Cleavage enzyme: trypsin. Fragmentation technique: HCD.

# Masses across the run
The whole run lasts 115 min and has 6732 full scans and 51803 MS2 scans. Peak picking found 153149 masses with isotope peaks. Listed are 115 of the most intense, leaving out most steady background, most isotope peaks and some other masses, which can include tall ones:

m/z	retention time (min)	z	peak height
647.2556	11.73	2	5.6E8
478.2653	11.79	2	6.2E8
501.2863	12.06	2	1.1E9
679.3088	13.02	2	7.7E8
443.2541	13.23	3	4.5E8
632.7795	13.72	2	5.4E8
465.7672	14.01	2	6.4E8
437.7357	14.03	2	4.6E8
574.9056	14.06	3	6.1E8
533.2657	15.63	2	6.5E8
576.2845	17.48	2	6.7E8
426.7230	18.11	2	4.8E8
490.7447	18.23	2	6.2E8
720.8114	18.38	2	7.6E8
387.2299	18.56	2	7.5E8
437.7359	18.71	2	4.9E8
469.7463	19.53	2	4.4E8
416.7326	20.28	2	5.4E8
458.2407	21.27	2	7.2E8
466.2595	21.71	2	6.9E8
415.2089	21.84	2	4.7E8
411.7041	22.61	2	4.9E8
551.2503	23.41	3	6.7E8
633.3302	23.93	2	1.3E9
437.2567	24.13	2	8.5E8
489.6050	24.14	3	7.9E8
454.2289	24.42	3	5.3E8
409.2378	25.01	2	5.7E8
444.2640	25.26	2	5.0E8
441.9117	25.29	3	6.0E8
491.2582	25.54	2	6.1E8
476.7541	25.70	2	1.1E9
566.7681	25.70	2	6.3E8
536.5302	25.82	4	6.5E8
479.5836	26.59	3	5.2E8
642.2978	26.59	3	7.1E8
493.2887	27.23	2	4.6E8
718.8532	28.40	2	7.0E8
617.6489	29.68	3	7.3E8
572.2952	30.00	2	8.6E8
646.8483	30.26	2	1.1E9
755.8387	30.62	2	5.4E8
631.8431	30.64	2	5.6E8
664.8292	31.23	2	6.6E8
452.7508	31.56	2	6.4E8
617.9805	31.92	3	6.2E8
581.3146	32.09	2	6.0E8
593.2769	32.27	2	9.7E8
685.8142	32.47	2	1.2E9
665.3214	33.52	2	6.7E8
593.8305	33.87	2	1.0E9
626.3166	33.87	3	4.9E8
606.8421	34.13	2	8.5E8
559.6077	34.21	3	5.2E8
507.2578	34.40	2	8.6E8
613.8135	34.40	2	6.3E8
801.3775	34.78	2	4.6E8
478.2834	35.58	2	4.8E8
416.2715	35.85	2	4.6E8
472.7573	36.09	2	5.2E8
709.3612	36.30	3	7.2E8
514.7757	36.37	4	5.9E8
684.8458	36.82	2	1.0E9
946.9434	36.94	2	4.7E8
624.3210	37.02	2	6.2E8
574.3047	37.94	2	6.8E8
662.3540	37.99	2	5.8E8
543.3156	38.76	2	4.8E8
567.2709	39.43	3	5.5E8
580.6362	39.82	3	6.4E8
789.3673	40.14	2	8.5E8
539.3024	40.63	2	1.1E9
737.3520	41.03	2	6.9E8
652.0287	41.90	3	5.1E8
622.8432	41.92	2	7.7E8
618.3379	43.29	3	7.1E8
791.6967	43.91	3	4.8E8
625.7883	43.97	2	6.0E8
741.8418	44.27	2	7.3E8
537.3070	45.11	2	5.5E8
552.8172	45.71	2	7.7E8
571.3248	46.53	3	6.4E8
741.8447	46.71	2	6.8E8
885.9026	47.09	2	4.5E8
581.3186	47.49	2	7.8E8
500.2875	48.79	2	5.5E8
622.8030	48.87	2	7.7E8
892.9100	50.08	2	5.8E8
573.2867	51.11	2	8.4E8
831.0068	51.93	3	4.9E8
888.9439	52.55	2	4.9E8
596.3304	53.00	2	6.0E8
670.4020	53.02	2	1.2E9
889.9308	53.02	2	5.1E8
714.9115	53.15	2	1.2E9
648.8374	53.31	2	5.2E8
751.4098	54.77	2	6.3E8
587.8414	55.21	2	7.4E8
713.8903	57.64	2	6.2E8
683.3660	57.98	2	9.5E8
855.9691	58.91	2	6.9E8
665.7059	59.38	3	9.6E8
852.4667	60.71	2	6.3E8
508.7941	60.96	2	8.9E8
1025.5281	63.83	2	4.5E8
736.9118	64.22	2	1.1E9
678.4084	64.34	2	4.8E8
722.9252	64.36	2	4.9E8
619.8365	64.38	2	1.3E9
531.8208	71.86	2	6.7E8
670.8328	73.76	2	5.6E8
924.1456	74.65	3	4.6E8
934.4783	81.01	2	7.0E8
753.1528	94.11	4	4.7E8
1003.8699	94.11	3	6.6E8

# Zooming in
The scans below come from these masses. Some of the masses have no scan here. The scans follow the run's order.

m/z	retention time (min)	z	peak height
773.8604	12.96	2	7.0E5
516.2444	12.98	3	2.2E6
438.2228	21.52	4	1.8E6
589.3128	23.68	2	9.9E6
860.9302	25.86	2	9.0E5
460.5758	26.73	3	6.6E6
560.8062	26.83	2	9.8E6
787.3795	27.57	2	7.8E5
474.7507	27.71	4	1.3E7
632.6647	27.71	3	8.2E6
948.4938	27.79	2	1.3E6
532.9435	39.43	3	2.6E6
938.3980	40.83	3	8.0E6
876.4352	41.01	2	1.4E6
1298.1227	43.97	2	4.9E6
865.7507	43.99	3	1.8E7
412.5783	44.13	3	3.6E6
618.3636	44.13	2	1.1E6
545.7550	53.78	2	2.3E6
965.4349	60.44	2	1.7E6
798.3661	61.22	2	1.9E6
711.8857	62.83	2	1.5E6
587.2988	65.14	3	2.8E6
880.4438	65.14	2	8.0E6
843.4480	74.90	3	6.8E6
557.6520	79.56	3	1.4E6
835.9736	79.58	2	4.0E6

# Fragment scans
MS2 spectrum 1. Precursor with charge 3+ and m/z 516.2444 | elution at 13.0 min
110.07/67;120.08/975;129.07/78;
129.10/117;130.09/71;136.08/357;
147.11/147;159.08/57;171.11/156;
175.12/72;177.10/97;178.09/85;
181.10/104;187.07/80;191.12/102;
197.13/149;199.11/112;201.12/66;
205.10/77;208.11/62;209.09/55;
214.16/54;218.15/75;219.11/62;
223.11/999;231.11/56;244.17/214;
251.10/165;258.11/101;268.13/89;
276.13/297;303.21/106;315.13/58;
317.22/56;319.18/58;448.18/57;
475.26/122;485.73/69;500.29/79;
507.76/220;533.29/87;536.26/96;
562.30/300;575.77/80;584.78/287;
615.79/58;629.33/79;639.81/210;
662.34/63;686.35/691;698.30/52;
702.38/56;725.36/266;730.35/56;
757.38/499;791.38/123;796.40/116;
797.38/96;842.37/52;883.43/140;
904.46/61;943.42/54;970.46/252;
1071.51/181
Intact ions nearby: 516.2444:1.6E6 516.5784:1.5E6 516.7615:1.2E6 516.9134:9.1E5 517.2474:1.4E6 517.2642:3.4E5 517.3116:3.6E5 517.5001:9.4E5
Suggested sequence: SYQPTSSAYSGDRK, 99%
Ions assigned: 129.10 [y1-H2O+]; 130.09 [y1-NH3+]; 136.08 [imm(Y)]; 147.11 [y1+]; 159.08 [int SA]; 171.11 [int PT-CO]; 181.10 [int PT-H2O]; 199.11 [int PT]; 223.11 [a2+]; 251.10 [b2+]; 303.21 [y2+]; 475.26 [y4+]; 485.73 [y9++]; 536.26 [y10++]; 562.30 [y5+]; 584.78 [y11++]; 639.81 [y12-H2O++]; 725.36 [y6+]; 730.35 [y13++]; 796.40 [y7+]; 883.43 [y8+]; 970.46 [y9+]; 1071.51 [y10+]
Probably mixed in: AGFAGEQQPK, 2+, precursor 516.76. Ions: 129.07 [b2+]; 244.17 [y2+]; 276.13 [b3+]; 500.29 [y4+]; 629.33 [y5+]; 686.35 [y6+]; 757.38 [y7+]; 904.46 [y8+]

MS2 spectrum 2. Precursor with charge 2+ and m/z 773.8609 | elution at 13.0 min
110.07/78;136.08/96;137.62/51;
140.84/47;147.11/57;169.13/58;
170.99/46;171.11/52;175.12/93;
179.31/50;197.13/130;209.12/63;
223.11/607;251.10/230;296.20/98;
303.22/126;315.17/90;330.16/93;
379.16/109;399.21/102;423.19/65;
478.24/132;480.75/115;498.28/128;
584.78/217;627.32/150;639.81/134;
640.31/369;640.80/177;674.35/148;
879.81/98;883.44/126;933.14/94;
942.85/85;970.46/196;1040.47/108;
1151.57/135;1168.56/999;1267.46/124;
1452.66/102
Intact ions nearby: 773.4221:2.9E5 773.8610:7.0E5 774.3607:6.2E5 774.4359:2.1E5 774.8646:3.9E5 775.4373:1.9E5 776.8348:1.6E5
The same neutral mass as scan 1, in a different charge state and at about the same time. Recurring here: that scan's b2+, y1+, y2+, y9+ and y11++.
Suggested sequence: SYQPTSSAYSGDRK, 90%
Ions assigned: 136.08 [imm(Y)]; 147.11 [y1+]; 223.11 [a2+]; 251.10 [b2+]; 303.22 [y2+]; 379.16 [b3+]; 584.78 [y11++]; 639.81 [y12-H2O++]; 970.46 [y9+]; 1168.56 [y11+]

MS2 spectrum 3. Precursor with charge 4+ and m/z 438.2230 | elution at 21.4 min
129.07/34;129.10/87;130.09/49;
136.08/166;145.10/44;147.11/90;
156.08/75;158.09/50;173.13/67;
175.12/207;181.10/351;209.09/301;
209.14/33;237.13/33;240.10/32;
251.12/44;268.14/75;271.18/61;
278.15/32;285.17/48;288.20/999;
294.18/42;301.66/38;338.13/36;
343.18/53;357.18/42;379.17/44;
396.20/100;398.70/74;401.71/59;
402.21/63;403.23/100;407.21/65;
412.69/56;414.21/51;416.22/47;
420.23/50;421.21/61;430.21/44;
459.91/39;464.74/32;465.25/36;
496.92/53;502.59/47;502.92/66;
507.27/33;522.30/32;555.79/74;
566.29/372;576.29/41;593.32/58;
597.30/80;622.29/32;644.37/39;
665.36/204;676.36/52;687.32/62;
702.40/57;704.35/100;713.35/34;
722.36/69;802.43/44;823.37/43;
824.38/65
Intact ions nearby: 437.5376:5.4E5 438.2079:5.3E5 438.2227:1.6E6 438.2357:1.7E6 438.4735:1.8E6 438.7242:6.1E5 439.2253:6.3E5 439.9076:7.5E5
Suggested sequence: EPEQRPPNHVYDLR, 99%
Ions assigned: 136.08 [imm(Y)]; 158.09 [y1-NH3+]; 175.12 [y1+]; 209.09 [b2-H2O+]; 209.14 [int HV-CO]; 237.13 [int HV]; 271.18 [y2-NH3+]; 285.17 [int QR]; 288.20 [y2+]; 338.13 [b3-H2O+]; 396.20 [int EQR-H2O]; 401.71 [y6++]; 403.23 [y3+]; 414.21 [int EQR]; 555.79 [y9++]; 566.29 [y4+]; 622.29 [b5-H2O+]; 665.36 [y5+]; 802.43 [y6+]

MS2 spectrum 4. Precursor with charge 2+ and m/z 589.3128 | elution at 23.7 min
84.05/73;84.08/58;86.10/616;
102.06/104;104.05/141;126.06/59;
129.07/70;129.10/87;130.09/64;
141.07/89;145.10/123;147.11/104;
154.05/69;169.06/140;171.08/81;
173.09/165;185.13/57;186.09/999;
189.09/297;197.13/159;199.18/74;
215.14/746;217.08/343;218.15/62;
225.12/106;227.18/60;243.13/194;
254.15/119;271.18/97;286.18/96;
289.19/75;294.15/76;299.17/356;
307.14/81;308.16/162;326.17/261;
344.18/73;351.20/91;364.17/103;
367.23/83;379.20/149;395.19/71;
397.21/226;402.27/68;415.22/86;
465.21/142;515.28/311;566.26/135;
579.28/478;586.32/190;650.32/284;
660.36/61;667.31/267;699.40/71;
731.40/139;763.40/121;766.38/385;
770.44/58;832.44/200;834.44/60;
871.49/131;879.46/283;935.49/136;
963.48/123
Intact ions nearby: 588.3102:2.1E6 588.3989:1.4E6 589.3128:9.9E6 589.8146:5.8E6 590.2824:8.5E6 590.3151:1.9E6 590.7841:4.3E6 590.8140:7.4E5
Suggested sequence: ANIIVTTTGC(cam)K, 90%
Ions assigned: 84.08 [imm(K-NH3)]; 86.10 [imm(L/I)]; 129.10 [y1-H2O+]; 130.09 [y1-NH3+]; 147.11 [y1+]; 169.06 [b2-NH3+]; 186.09 [b2+]; 271.18 [a3+]; 299.17 [b3+]; 307.14 [y2+]; 364.17 [y3+]; 465.21 [y4+]; 566.26 [y5+]; 667.31 [y6+]; 766.38 [y7+]; 871.49 [b9+]; 879.46 [y8+]
Probably mixed in: EITALAPSTM(ox)K, 2+, precursor 589.31. Ions: 243.13 [b2+]; 294.15 [y2+]; 344.18 [b3+]; 415.22 [b4+]; 579.28 [y5+]; 650.32 [y6+]; 763.40 [y7+]; 834.44 [y8+]; 935.49 [y9+]

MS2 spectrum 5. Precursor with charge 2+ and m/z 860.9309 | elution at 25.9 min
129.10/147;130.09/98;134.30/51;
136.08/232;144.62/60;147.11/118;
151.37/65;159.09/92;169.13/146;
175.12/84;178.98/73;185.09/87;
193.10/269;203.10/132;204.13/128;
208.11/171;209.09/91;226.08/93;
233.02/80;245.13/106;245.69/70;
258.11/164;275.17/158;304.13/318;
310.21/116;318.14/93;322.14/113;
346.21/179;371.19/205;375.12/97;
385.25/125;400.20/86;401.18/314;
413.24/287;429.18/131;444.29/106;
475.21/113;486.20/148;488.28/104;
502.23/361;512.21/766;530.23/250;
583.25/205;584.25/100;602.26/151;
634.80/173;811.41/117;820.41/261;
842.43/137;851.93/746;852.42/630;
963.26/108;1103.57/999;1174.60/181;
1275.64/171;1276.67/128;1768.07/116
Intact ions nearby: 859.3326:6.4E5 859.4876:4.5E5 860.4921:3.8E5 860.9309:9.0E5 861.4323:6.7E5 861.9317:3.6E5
Suggested sequence: QPGYTAPSVASSSAAAAGK, 99%
Ions assigned: 129.10 [y1-H2O+]; 130.09 [y1-NH3+]; 136.08 [imm(Y)]; 147.11 [y1+]; 185.09 [int PS]; 204.13 [y2+]; 208.11 [b2-H2O+]; 209.09 [b2-NH3+]; 275.17 [y3+]; 304.13 [int GYT-H2O]; 318.14 [int PGY]; 322.14 [int GYT]; 346.21 [y4+]; 429.18 [b4-NH3+]; 488.28 [y6+]; 530.23 [b5-NH3+]; 820.41 [y10+]; 851.93 [prec-H2O++]; 852.42 [prec-NH3++]; 1103.57 [y13+]; 1174.60 [y14+]; 1275.64 [y15+]

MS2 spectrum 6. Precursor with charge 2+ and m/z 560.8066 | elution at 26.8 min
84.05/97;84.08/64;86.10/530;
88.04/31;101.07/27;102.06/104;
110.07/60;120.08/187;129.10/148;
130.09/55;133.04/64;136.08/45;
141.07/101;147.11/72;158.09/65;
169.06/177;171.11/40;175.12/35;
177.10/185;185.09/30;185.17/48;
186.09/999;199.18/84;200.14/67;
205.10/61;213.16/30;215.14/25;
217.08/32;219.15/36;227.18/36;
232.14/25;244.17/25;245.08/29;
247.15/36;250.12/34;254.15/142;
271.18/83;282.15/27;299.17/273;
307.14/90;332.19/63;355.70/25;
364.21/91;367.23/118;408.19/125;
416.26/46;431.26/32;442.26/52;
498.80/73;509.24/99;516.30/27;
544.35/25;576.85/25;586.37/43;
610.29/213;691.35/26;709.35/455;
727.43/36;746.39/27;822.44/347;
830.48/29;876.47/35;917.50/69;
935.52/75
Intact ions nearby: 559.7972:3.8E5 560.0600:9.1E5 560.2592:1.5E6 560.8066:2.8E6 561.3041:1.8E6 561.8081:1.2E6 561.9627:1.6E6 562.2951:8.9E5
Relative to scan 4, the neutral mass is about 57.01 Da lighter. The peaks in common include scan 4's b2+, b3+ and y1+. Shifted by that mass: scan 4's y4+ to 408.19, y5+ to 509.24, y6+ to 610.29, y7+ to 709.35, y8+ to 822.44.
Suggested sequence: ANIIVTTTGCK, 99%
Ions assigned: 84.08 [imm(K-NH3)]; 86.10 [imm(L/I)]; 129.10 [y1-H2O+]; 130.09 [y1-NH3+]; 147.11 [y1+]; 158.09 [a2+]; 169.06 [b2-NH3+]; 185.17 [int IV-CO]; 186.09 [b2+]; 199.18 [int II-CO]; 213.16 [int IV]; 227.18 [int II]; 250.12 [y2+]; 271.18 [a3+]; 282.15 [b3-NH3+]; 299.17 [b3+]; 307.14 [y3+]; 408.19 [y4+]; 509.24 [y5+]; 610.29 [y6+]; 691.35 [y7-H2O+]; 709.35 [y7+]; 822.44 [y8+]; 935.52 [y9+]

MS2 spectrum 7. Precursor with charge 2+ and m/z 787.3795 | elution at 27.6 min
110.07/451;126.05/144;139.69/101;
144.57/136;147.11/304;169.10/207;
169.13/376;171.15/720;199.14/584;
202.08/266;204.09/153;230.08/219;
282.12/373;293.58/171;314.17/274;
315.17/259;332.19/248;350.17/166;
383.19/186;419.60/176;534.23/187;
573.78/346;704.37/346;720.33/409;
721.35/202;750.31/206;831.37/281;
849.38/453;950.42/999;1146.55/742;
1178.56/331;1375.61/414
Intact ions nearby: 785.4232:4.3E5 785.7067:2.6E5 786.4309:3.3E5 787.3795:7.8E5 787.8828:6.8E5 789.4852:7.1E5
Suggested sequence: VVDNPVTEEQMNAK, 99%
Ions assigned: 147.11 [y1+]; 171.15 [a2+]; 199.14 [b2+]; 202.08 [int DN-CO]; 230.08 [int DN]; 314.17 [b3+]; 315.17 [y3-NH3+]; 332.19 [y3+]; 573.78 [y10++]; 720.33 [y6+]; 831.37 [y7-H2O+]; 849.38 [y7+]; 950.42 [y8+]; 1146.55 [y10+]; 1375.61 [y12+]

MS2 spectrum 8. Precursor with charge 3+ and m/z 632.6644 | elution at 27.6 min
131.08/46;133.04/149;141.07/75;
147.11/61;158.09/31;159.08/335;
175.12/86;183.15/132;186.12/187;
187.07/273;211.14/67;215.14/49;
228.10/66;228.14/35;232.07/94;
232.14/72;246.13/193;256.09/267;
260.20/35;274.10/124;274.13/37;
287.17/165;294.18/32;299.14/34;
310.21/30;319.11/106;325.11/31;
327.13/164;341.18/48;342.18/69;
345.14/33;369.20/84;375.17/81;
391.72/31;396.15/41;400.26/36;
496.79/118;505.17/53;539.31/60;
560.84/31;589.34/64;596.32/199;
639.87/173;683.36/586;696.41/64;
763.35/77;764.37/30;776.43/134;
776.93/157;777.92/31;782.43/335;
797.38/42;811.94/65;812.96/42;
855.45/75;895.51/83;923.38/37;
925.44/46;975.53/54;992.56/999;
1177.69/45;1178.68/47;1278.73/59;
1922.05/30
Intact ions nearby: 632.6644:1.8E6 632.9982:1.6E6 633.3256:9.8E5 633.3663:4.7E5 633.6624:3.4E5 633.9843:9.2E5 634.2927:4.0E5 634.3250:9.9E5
Suggested sequence: DASAC(cam)ITGKPIVSGGIHGR, 99%
Ions assigned: 133.04 [imm(C(cam))]; 158.09 [y1-NH3+]; 159.08 [a2+]; 175.12 [y1+]; 183.15 [int PI-CO]; 186.12 [int GK]; 187.07 [b2+]; 211.14 [int PI]; 215.14 [int IT]; 228.14 [int GGI]; 232.07 [int AC(cam)]; 232.14 [y2+]; 256.09 [b3-H2O+]; 287.17 [int TGK]; 310.21 [int PIV]; 319.11 [int SAC(cam)]; 327.13 [b4-H2O+]; 342.18 [y7++]; 345.14 [b4+]; 369.20 [y3+]; 375.17 [int C(cam)IT]; 391.72 [y8++]; 400.26 [int ITGK]; 496.79 [y10++]; 505.17 [b5+]; 539.31 [y5+]; 560.84 [y11++]; 589.34 [y12++]; 596.32 [y6+]; 639.87 [y13++]; 683.36 [y7+]; 696.41 [y14++]; 776.43 [y15++]; 776.93 [y15++ M+1]; 782.43 [y8+]; 811.94 [y16++]; 855.45 [y17++]; 895.51 [y9+]; 975.53 [y10-NH3+]; 992.56 [y10+]; 1177.69 [y12+]; 1278.73 [y13+]

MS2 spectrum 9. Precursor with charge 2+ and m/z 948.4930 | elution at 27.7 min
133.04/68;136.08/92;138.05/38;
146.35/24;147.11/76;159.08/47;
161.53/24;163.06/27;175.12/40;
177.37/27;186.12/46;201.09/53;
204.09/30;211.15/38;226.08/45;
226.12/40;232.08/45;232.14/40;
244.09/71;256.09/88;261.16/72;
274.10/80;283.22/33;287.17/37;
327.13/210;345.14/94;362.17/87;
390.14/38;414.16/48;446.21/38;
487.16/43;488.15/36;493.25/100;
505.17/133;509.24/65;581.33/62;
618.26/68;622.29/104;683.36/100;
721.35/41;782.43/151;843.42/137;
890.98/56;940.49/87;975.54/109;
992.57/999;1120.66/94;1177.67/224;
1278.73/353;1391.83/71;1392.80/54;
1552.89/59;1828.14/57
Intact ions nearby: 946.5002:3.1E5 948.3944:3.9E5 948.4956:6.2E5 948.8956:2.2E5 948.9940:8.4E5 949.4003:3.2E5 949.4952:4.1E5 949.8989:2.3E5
Same neutral mass as scan 8, in a different charge state and at about the same time. The peaks in common include scan 8's b5+, y1+, y2+, y7+, y8+, y10+, y12+ and y13+.
Suggested sequence: DASAC(cam)ITGKPIVSGGIHGR, 99%
Ions assigned: 133.04 [imm(C(cam))]; 159.08 [a2+]; 175.12 [y1+]; 186.12 [int GK]; 232.08 [int AC(cam)]; 232.14 [y2+]; 256.09 [b3-H2O+]; 274.10 [b3+]; 287.17 [int TGK]; 327.13 [b4-H2O+]; 345.14 [b4+]; 446.21 [int AC(cam)IT]; 487.16 [b5-H2O+]; 505.17 [b5+]; 618.26 [b6+]; 683.36 [y7+]; 782.43 [y8+]; 890.98 [y18++]; 975.54 [y10-NH3+]; 992.57 [y10+]; 1120.66 [y11+]; 1177.67 [y12+]; 1278.73 [y13+]; 1391.83 [y14+]

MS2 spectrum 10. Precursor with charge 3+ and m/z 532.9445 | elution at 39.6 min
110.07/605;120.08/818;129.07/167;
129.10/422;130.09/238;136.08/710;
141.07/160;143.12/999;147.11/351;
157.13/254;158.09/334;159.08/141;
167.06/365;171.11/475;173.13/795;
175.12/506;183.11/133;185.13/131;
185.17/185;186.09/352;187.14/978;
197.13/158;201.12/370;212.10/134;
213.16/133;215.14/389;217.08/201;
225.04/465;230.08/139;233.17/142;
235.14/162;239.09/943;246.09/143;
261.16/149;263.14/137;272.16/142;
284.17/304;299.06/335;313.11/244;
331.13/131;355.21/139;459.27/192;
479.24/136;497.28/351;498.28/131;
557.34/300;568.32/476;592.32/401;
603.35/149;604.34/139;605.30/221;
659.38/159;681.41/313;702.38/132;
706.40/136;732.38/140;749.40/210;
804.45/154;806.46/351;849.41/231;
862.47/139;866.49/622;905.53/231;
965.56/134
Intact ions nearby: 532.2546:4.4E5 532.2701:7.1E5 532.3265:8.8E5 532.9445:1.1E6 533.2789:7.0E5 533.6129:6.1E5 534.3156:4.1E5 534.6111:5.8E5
Suggested sequence: AVMNDTVGQLAAAAHK, 99%
Ions assigned: 110.07 [imm(H)]; 129.10 [y1-H2O+]; 130.09 [y1-NH3+]; 143.12 [a2+]; 147.11 [y1+]; 171.11 [b2+]; 284.17 [y2+]; 313.11 [int NDT-H2O]; 331.13 [int NDT]; 355.21 [y3+]; 497.28 [y5+]; 568.32 [y6+]; 681.41 [y7+]; 866.49 [y9+]; 965.56 [y10+]

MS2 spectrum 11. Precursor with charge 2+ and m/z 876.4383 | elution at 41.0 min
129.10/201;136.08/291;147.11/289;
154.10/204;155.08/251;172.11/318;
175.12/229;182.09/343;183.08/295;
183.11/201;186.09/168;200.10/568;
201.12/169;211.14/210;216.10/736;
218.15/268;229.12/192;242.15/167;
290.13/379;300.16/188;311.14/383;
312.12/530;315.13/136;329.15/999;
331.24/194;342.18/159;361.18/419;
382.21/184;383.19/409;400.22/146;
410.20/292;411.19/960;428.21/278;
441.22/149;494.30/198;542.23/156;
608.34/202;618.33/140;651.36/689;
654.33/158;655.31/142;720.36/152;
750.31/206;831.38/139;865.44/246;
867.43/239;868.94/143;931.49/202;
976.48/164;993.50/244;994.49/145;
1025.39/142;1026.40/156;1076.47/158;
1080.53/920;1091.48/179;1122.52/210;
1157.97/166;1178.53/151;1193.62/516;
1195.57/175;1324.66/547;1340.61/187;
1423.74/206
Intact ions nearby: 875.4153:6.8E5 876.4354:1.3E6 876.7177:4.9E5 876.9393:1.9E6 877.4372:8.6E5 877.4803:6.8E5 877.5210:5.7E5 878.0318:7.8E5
Suggested sequence: QAEVMLSQQENYLAK, 99%
Ions assigned: 129.10 [y1-H2O+]; 136.08 [imm(Y)]; 147.11 [y1+]; 172.11 [a2+]; 182.09 [b2-H2O+]; 183.08 [b2-NH3+]; 200.10 [b2+]; 201.12 [y2-NH3+]; 216.10 [int SQ]; 218.15 [y2+]; 229.12 [int EV]; 300.16 [int AEV]; 311.14 [b3-H2O+]; 312.12 [b3-NH3+]; 329.15 [b3+]; 331.24 [y3+]; 400.22 [a4+]; 410.20 [b4-H2O+]; 411.19 [b4-NH3+]; 428.21 [b4+]; 494.30 [y4+]; 542.23 [b5-NH3+]; 608.34 [y5+]; 654.33 [b6-H2O+]; 655.31 [b6-NH3+]; 720.36 [y6-NH3+]; 865.44 [y7+]; 867.43 [prec-H2O++]; 976.48 [y8-NH3+]; 993.50 [y8+]; 1080.53 [y9+]; 1193.62 [y10+]; 1324.66 [y11+]; 1423.74 [y12+]

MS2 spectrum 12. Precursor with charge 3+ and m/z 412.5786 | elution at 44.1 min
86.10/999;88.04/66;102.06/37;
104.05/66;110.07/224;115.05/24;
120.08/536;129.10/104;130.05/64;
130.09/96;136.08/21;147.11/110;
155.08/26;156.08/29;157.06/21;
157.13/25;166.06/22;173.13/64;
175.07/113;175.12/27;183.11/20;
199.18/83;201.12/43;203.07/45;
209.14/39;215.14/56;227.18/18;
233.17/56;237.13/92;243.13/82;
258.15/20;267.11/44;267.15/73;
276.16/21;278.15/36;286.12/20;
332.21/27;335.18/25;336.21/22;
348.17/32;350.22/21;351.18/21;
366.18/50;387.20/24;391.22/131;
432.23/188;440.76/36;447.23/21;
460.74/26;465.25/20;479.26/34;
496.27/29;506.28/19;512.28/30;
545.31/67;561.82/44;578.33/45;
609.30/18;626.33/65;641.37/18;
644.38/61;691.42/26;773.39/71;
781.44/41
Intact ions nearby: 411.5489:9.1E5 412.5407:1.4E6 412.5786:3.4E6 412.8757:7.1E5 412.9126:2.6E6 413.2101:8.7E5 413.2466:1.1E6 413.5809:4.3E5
Suggested sequence: ILEVHVLPGMK, 99%
Ions assigned: 86.10 [imm(L/I)]; 102.06 [imm(E)]; 104.05 [imm(M)]; 110.07 [imm(H)]; 129.10 [y1-H2O+]; 130.09 [y1-NH3+]; 147.11 [y1+]; 155.08 [int PG]; 199.18 [a2+]; 209.14 [int VH-CO]; 215.14 [int LE-CO]; 227.18 [b2+]; 237.13 [int VH]; 243.13 [int LE]; 278.15 [y2+]; 286.12 [int PGM]; 335.18 [y3+]; 336.21 [int VHV]; 348.17 [int EVH-H2O]; 350.22 [int HVL]; 366.18 [int EVH]; 391.22 [y7++]; 432.23 [y4+]; 440.76 [y8++]; 465.25 [int EVHV]; 479.26 [int LEVH]; 496.27 [y9-H2O++]; 545.31 [y5+]; 561.82 [y10++]; 644.38 [y6+]; 691.42 [b6+]; 781.44 [y7+]

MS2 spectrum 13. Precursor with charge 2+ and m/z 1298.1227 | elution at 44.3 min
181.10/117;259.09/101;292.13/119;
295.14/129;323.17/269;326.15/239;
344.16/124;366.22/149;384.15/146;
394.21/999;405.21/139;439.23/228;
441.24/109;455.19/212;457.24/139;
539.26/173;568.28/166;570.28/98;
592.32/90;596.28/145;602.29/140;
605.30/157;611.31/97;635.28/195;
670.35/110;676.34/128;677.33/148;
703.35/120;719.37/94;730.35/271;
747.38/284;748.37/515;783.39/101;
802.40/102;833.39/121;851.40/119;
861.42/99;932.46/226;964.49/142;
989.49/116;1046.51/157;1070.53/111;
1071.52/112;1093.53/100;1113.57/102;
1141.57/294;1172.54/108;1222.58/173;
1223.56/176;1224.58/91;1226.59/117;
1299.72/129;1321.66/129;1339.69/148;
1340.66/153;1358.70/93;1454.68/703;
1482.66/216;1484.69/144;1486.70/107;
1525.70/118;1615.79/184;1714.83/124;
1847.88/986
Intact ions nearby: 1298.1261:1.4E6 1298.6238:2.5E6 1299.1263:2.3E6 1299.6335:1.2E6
Suggested sequence: LYQSAGGAPPGAAPGGAAGGAGGPTIEEVD, 60%
Ions assigned: 323.17 [int GAPP]; 344.16 [int QSAG]; 394.21 [int PPGAA]; 405.21 [b3+]; 441.24 [int PTIE]; 570.28 [int PTIEE]; 602.29 [b6-H2O+]; 677.33 [b7+]; 730.35 [b8-H2O+]; 748.37 [b8+]; 802.40 [y7+]; 1070.53 [b12+]; 1113.57 [a13+]; 1141.57 [b13+]; 1172.54 [y13+]; 1454.68 [y17+]; 1525.70 [y18+]; 1847.88 [y22+]

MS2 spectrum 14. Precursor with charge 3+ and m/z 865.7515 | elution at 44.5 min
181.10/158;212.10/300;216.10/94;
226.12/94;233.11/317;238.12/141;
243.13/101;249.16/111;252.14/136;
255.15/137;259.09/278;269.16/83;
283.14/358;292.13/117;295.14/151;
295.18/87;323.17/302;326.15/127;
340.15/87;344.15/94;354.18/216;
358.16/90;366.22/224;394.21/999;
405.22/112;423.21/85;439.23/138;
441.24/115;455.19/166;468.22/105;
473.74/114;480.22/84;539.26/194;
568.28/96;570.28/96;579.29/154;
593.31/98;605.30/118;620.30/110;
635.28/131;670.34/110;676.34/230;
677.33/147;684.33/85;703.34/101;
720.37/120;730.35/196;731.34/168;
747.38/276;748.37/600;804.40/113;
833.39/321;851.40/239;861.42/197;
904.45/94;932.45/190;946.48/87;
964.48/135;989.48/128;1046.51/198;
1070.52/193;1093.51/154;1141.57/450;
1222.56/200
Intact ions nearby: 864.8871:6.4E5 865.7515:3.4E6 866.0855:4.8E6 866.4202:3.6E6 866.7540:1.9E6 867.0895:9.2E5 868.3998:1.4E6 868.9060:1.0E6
Suggested sequence: LYQSAGGAPPGAAPGGAAGGAGGPTIEEVD, 60%
Ions assigned: 212.10 [int PGG]; 216.10 [int SAG]; 226.12 [int GAP]; 233.11 [y2+]; 249.16 [a2+]; 252.14 [int PPG]; 283.14 [int GGAP]; 323.17 [int GAPP]; 354.18 [int PGGAA]; 358.16 [int EEV]; 394.21 [int PPGAA]; 405.22 [b3+]; 441.24 [int PTIE]; 570.28 [int PTIEE]; 620.30 [b6+]; 677.33 [b7+]; 720.37 [a8+]; 730.35 [b8-H2O+]; 731.34 [b8-NH3+]; 748.37 [b8+]; 1070.52 [b12+]; 1141.57 [b13+]

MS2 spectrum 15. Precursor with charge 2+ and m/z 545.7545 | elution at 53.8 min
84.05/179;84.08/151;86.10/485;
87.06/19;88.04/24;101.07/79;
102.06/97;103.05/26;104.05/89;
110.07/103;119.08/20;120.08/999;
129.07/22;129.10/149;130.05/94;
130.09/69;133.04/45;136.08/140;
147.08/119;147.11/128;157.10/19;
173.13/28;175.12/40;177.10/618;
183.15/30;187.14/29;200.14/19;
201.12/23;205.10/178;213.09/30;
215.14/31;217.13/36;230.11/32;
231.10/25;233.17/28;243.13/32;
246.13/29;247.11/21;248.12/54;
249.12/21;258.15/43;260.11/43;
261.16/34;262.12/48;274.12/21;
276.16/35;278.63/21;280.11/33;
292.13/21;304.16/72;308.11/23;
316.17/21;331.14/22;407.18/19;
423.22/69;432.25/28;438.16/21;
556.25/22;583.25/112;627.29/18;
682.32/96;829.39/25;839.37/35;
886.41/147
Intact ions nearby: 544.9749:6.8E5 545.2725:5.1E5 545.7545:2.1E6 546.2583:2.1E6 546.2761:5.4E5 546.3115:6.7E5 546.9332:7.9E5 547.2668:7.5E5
Suggested sequence: GFGFVC(cam)FEK, 99%
Ions assigned: 84.05 [imm(E-H2O)]; 84.08 [imm(K-NH3)]; 102.06 [imm(E)]; 120.08 [imm(F)]; 129.10 [y1-H2O+]; 130.09 [y1-NH3+]; 133.04 [imm(C(cam))]; 147.11 [y1+]; 177.10 [a2+]; 205.10 [b2+]; 258.15 [y2-H2O+]; 260.11 [int VC(cam)]; 262.12 [b3+]; 276.16 [y2+]; 280.11 [int C(cam)F-CO]; 292.13 [y4++]; 308.11 [int C(cam)F]; 407.18 [int FVC(cam)]; 423.22 [y3+]; 583.25 [y4+]; 682.32 [y5+]; 829.39 [y6+]; 886.41 [y7+]

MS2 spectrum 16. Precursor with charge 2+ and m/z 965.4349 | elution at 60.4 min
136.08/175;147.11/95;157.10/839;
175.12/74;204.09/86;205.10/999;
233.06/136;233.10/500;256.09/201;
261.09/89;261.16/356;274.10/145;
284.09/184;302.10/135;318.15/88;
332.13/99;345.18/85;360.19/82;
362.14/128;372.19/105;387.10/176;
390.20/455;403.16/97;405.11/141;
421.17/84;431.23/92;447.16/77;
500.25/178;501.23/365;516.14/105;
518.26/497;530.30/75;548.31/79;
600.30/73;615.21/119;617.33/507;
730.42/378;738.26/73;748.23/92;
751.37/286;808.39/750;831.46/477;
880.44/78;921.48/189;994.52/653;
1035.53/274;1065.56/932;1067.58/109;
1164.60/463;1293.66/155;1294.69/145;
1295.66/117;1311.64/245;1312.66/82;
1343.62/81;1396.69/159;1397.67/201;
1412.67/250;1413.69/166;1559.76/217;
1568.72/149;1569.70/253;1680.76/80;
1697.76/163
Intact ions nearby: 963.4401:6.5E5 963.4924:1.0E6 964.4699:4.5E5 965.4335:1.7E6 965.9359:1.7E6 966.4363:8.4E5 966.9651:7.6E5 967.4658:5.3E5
Suggested sequence: TMEGDCEVAYTIVQEGGK, 99%
Ions assigned: 136.08 [imm(Y)]; 147.11 [y1+]; 205.10 [a2+]; 233.06 [int CE]; 233.10 [b2+]; 261.09 [int ME]; 261.16 [y3+]; 284.09 [int EGD-H2O]; 302.10 [int EGD]; 332.13 [int CEV]; 362.14 [b3+]; 372.19 [y4-H2O+]; 390.20 [y4+]; 405.11 [int EGDC]; 447.16 [int DCEV]; 500.25 [y5-H2O+]; 501.23 [y5-NH3+]; 518.26 [y5+]; 600.30 [y6-NH3+]; 617.33 [y6+]; 730.42 [y7+]; 748.23 [b7-H2O+]; 831.46 [y8+]; 994.52 [y9+]; 1065.56 [y10+]; 1293.66 [y12+]; 1568.72 [y15+]; 1680.76 [y16-NH3+]; 1697.76 [y16+]

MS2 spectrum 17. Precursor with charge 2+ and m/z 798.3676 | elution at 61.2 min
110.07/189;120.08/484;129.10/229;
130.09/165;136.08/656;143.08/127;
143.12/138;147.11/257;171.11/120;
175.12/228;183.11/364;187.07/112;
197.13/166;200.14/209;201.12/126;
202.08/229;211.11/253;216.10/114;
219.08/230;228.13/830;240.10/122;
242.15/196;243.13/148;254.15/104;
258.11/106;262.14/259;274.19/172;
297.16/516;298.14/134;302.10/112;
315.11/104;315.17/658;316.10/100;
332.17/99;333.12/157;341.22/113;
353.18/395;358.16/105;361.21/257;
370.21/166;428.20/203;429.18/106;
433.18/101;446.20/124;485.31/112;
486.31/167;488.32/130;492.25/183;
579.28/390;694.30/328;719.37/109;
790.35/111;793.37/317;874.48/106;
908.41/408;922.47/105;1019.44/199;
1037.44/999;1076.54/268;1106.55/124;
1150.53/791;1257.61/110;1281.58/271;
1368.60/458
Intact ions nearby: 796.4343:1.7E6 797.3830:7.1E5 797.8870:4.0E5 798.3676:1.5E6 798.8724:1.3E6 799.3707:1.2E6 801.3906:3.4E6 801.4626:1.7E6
Suggested sequence: LNSMIEDVDSMVDK, 99%
Ions assigned: 129.10 [y1-H2O+]; 130.09 [y1-NH3+]; 147.11 [y1+]; 200.14 [a2+]; 202.08 [int NS]; 211.11 [b2-NH3+]; 219.08 [int SM]; 228.13 [b2+]; 243.13 [int IE]; 262.14 [y2+]; 297.16 [b3-H2O+]; 298.14 [b3-NH3+]; 315.11 [int NSM-H2O]; 315.17 [b3+]; 332.17 [int SMI]; 333.12 [int NSM]; 358.16 [int IED]; 361.21 [y3+]; 428.20 [b4-H2O+]; 429.18 [b4-NH3+]; 433.18 [int VDSM]; 446.20 [b4+]; 492.25 [y4+]; 579.28 [y5+]; 694.30 [y6+]; 793.37 [y7+]; 908.41 [y8+]; 1019.44 [y9-H2O+]; 1037.44 [y9+]; 1150.53 [y10+]; 1281.58 [y11+]; 1368.60 [y12+]

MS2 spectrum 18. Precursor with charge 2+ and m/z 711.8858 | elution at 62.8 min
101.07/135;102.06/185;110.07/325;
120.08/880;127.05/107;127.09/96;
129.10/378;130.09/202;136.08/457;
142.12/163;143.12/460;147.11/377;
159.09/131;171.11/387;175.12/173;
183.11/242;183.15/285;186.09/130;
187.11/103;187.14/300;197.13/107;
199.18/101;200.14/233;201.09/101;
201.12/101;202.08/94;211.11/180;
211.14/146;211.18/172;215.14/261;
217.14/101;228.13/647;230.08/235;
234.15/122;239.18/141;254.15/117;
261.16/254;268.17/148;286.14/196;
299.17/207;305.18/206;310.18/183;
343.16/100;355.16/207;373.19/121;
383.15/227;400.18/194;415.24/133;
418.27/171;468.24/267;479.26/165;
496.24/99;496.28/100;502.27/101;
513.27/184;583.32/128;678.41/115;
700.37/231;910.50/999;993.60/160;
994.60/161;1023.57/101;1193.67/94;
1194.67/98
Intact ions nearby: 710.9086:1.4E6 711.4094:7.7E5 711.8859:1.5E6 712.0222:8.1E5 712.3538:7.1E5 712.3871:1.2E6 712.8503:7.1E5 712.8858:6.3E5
Suggested sequence: GLDNLPIGFSVYK, 99%
Ions assigned: 120.08 [imm(F)]; 129.10 [y1-H2O+]; 130.09 [y1-NH3+]; 136.08 [imm(Y)]; 143.12 [a2+]; 147.11 [y1+]; 171.11 [b2+]; 268.17 [int PIG]; 286.14 [b3+]; 310.18 [y2+]; 343.16 [int LDN]; 383.15 [b4-NH3+]; 400.18 [b4+]; 415.24 [int PIGF]; 496.24 [b5-NH3+]; 496.28 [y4+]; 502.27 [int PIGFS]; 513.27 [b5+]; 700.37 [y6+]; 910.50 [y8+]
Probably mixed in: LNAETTLFIIASK, 2+, precursor 710.91. Ions: 228.13 [b2+]; 234.15 [y2+]; 299.17 [b3+]; 305.18 [y3+]; 418.27 [y4+]; 678.41 [y6+]; 993.60 [y9+]; 1193.67 [y11+]

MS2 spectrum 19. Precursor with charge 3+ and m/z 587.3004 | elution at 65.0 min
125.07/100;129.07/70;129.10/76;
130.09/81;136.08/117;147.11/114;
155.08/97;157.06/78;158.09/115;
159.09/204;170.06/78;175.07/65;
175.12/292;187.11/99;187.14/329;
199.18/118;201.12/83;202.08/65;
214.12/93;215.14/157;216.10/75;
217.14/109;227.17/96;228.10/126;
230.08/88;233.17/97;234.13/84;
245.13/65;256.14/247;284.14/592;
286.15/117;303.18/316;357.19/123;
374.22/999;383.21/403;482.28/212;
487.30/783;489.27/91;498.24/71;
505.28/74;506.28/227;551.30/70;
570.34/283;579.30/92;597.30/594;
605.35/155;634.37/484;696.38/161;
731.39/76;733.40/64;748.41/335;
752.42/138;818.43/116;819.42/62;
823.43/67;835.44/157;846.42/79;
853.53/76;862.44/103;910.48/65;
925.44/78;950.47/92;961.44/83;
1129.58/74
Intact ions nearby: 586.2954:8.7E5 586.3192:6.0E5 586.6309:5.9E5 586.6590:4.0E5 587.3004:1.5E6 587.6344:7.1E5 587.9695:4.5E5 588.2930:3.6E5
Suggested sequence: PWVVDVNDSNFLAGAR, 99%
Ions assigned: 129.07 [int AG]; 158.09 [y1-NH3+]; 159.09 [imm(W)]; 175.12 [y1+]; 202.08 [int SN]; 214.12 [int VN]; 230.08 [int ND]; 256.14 [a2+]; 284.14 [b2+]; 286.15 [y3-NH3+]; 303.18 [y3+]; 357.19 [y4-NH3+]; 374.22 [y4+]; 383.21 [b3+]; 482.28 [b4+]; 487.30 [y5+]; 579.30 [b5-H2O+]; 597.30 [b5+]; 634.37 [y6+]; 696.38 [b6+]; 731.39 [y7-NH3+]; 748.41 [y7+]; 835.44 [y8+]; 925.44 [b8+]; 950.47 [y9+]

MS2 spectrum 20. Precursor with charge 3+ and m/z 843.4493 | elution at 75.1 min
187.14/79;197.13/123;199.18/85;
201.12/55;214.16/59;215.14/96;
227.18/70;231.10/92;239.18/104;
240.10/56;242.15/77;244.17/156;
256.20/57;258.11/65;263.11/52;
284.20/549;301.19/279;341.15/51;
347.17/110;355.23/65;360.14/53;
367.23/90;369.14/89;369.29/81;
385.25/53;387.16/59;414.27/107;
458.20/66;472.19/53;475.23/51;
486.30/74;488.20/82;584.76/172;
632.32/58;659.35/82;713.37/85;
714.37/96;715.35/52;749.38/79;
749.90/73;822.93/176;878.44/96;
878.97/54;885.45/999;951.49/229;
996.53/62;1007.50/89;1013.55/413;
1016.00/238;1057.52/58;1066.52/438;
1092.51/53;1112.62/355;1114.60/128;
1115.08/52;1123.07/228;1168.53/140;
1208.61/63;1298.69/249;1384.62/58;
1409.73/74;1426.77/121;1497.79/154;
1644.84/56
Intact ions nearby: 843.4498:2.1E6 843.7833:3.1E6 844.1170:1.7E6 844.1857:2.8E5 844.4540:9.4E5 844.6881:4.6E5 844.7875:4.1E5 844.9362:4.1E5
Suggested sequence: LGILTEEQFAQWVKPENMLGPK, 99%
Ions assigned: 187.14 [int LT-CO]; 197.13 [int LT-H2O]; 199.18 [int IL-CO]; 215.14 [int LT]; 227.18 [int IL]; 231.10 [int TE]; 240.10 [int EQ-H2O]; 244.17 [y2+]; 256.20 [a3+]; 258.11 [int EQ]; 284.20 [b3+]; 301.19 [y3+]; 341.15 [int PEN]; 347.17 [int QFA]; 360.14 [int TEE]; 385.25 [int GILT]; 414.27 [y4+]; 472.19 [int PENM]; 475.23 [int QFAQ]; 488.20 [int TEEQ]; 659.35 [y6+]; 822.93 [y14++]; 878.44 [y15-NH3++]; 885.45 [y8+]; 951.49 [y16++]; 996.53 [y9-NH3+]; 1007.50 [y17-NH3++]; 1013.55 [y9+]; 1016.00 [y17++]; 1057.52 [y18-H2O++]; 1066.52 [y18++]; 1112.62 [y10+]; 1123.07 [y19++]; 1298.69 [y11+]; 1409.73 [y12-NH3+]; 1426.77 [y12+]; 1497.79 [y13+]; 1644.84 [y14+]

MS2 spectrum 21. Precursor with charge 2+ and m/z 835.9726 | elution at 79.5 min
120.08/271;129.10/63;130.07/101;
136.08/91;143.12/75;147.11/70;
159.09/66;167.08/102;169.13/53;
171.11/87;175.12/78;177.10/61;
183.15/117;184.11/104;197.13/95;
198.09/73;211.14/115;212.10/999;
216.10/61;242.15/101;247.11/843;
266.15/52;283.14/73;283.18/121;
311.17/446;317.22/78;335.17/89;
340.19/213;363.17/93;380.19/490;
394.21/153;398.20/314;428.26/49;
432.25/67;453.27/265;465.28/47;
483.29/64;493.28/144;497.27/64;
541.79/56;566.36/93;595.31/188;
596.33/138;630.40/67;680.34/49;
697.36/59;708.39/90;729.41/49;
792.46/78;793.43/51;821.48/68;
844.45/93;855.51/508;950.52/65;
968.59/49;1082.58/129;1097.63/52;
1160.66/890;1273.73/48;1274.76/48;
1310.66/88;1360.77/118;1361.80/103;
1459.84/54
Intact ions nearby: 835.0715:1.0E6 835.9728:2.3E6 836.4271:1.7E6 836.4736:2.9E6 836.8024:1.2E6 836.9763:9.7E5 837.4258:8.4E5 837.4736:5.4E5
Suggested sequence: PNVSIPIEIIYDGLK, 99%
Ions assigned: 129.10 [y1-H2O+]; 136.08 [imm(Y)]; 143.12 [int GL-CO]; 147.11 [y1+]; 171.11 [int GL]; 183.15 [int IP-CO]; 184.11 [a2+]; 211.14 [int IP]; 212.10 [b2+]; 283.18 [a3+]; 311.17 [b3+]; 317.22 [y3+]; 340.19 [int PIE]; 380.19 [b4-H2O+]; 398.20 [b4+]; 432.25 [y4+]; 453.27 [int IPIE]; 493.28 [b5-H2O+]; 566.36 [int PIEII]; 595.31 [y5+]; 708.39 [y6+]; 821.48 [y7+]; 950.52 [y8+]; 1160.66 [y10+]; 1273.73 [y11+]; 1360.77 [y12+]; 1459.84 [y13+]

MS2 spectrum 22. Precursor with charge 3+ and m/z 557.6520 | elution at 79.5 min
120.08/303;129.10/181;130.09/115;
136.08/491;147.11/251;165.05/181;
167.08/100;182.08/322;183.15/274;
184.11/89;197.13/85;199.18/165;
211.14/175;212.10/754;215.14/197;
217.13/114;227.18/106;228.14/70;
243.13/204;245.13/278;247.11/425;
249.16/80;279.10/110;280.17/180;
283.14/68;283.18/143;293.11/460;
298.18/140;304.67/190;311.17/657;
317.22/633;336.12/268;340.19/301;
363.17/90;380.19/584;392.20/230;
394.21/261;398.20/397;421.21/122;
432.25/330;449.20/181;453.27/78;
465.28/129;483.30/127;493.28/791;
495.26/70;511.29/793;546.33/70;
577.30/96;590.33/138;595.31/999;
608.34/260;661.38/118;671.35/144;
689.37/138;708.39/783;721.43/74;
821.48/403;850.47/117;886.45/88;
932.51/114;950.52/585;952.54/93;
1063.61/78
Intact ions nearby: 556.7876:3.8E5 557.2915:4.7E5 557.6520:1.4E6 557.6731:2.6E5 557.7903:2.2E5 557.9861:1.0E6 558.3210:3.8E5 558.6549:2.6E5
The same neutral mass as scan 21, at another charge and at about the same time. The peaks in common include scan 21's b4+, y1+, y3+, y4+, y5+, y6+, y7+ and y8+.
Suggested sequence: PNVSIPIEIIYDGLK, 99%
Ions assigned: 129.10 [y1-H2O+]; 130.09 [y1-NH3+]; 136.08 [imm(Y)]; 147.11 [y1+]; 183.15 [int IP-CO]; 184.11 [a2+]; 199.18 [int II-CO]; 211.14 [int IP]; 212.10 [b2+]; 215.14 [int IE-CO]; 227.18 [int II]; 243.13 [int IE]; 279.10 [int YD]; 280.17 [int SIP-H2O]; 283.18 [a3+]; 298.18 [int SIP]; 311.17 [b3+]; 317.22 [y3+]; 336.12 [int YDG]; 340.19 [int PIE]; 380.19 [b4-H2O+]; 398.20 [b4+]; 432.25 [y4+]; 449.20 [int IYDG]; 453.27 [int IPIE]; 483.30 [a5+]; 493.28 [b5-H2O+]; 511.29 [b5+]; 577.30 [y5-H2O+]; 590.33 [b6-H2O+]; 595.31 [y5+]; 608.34 [b6+]; 708.39 [y6+]; 721.43 [b7+]; 821.48 [y7+]; 850.47 [b8+]; 932.51 [y8-H2O+]; 950.52 [y8+]; 1063.61 [y9+]

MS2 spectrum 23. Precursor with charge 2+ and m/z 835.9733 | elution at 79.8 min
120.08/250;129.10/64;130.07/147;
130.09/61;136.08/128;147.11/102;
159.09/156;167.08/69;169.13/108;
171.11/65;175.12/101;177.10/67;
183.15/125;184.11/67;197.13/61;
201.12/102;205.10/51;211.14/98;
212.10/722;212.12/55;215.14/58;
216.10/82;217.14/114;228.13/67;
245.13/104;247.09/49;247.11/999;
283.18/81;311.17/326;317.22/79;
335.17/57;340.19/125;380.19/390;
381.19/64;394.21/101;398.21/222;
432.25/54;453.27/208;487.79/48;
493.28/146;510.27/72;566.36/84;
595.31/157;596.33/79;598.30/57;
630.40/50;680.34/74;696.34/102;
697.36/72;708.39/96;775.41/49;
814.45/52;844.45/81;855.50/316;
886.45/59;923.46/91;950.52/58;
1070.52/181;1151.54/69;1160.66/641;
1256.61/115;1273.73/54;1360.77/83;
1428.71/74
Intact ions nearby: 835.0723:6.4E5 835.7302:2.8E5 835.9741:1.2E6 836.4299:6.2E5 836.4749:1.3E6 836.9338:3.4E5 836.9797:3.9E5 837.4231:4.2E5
Same precursor as scan 21 and at about the same time. The peaks in common include scan 21's y1+, y3+, y4+, y5+, y6+, y8+, y10+ and y12+.
Suggested sequence: PNVSIPIEIIYDGLK, 99%
Ions assigned: 129.10 [y1-H2O+]; 130.09 [y1-NH3+]; 136.08 [imm(Y)]; 147.11 [y1+]; 184.11 [a2+]; 212.10 [b2+]; 283.18 [a3+]; 311.17 [b3+]; 317.22 [y3+]; 340.19 [int PIE]; 380.19 [b4-H2O+]; 398.21 [b4+]; 432.25 [y4+]; 453.27 [int IPIE]; 493.28 [b5-H2O+]; 566.36 [int PIEII]; 595.31 [y5+]; 708.39 [y6+]; 950.52 [y8+]; 1160.66 [y10+]; 1360.77 [y12+]

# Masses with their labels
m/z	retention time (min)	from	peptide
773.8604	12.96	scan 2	SYQPTSSAYSGDRK
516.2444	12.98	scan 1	SYQPTSSAYSGDRK
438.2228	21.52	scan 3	EPEQRPPNHVYDLR
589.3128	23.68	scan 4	ANIIVTTTGC(cam)K
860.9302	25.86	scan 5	QPGYTAPSVASSSAAAAGK
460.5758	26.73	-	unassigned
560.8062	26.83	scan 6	ANIIVTTTGCK
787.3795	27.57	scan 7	VVDNPVTEEQMNAK
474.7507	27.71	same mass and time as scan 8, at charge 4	DASAC(cam)ITGKPIVSGGIHGR
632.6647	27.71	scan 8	DASAC(cam)ITGKPIVSGGIHGR
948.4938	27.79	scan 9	DASAC(cam)ITGKPIVSGGIHGR
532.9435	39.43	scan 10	AVMNDTVGQLAAAAHK
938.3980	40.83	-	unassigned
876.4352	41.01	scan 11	QAEVMLSQQENYLAK
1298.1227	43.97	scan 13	LYQSAGGAPPGAAPGGAAGGAGGPTIEEVD (uncertain)
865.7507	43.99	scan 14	LYQSAGGAPPGAAPGGAAGGAGGPTIEEVD (uncertain)
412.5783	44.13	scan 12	ILEVHVLPGMK
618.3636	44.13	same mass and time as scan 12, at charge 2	ILEVHVLPGMK
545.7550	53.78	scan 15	GFGFVC(cam)FEK
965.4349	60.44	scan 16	TMEGDCEVAYTIVQEGGK
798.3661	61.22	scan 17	LNSMIEDVDSMVDK
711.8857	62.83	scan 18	GLDNLPIGFSVYK
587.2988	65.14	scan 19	PWVVDVNDSNFLAGAR
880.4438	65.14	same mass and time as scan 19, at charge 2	PWVVDVNDSNFLAGAR
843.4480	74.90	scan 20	LGILTEEQFAQWVKPENMLGPK
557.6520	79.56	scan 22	PNVSIPIEIIYDGLK
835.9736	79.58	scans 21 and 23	PNVSIPIEIIYDGLK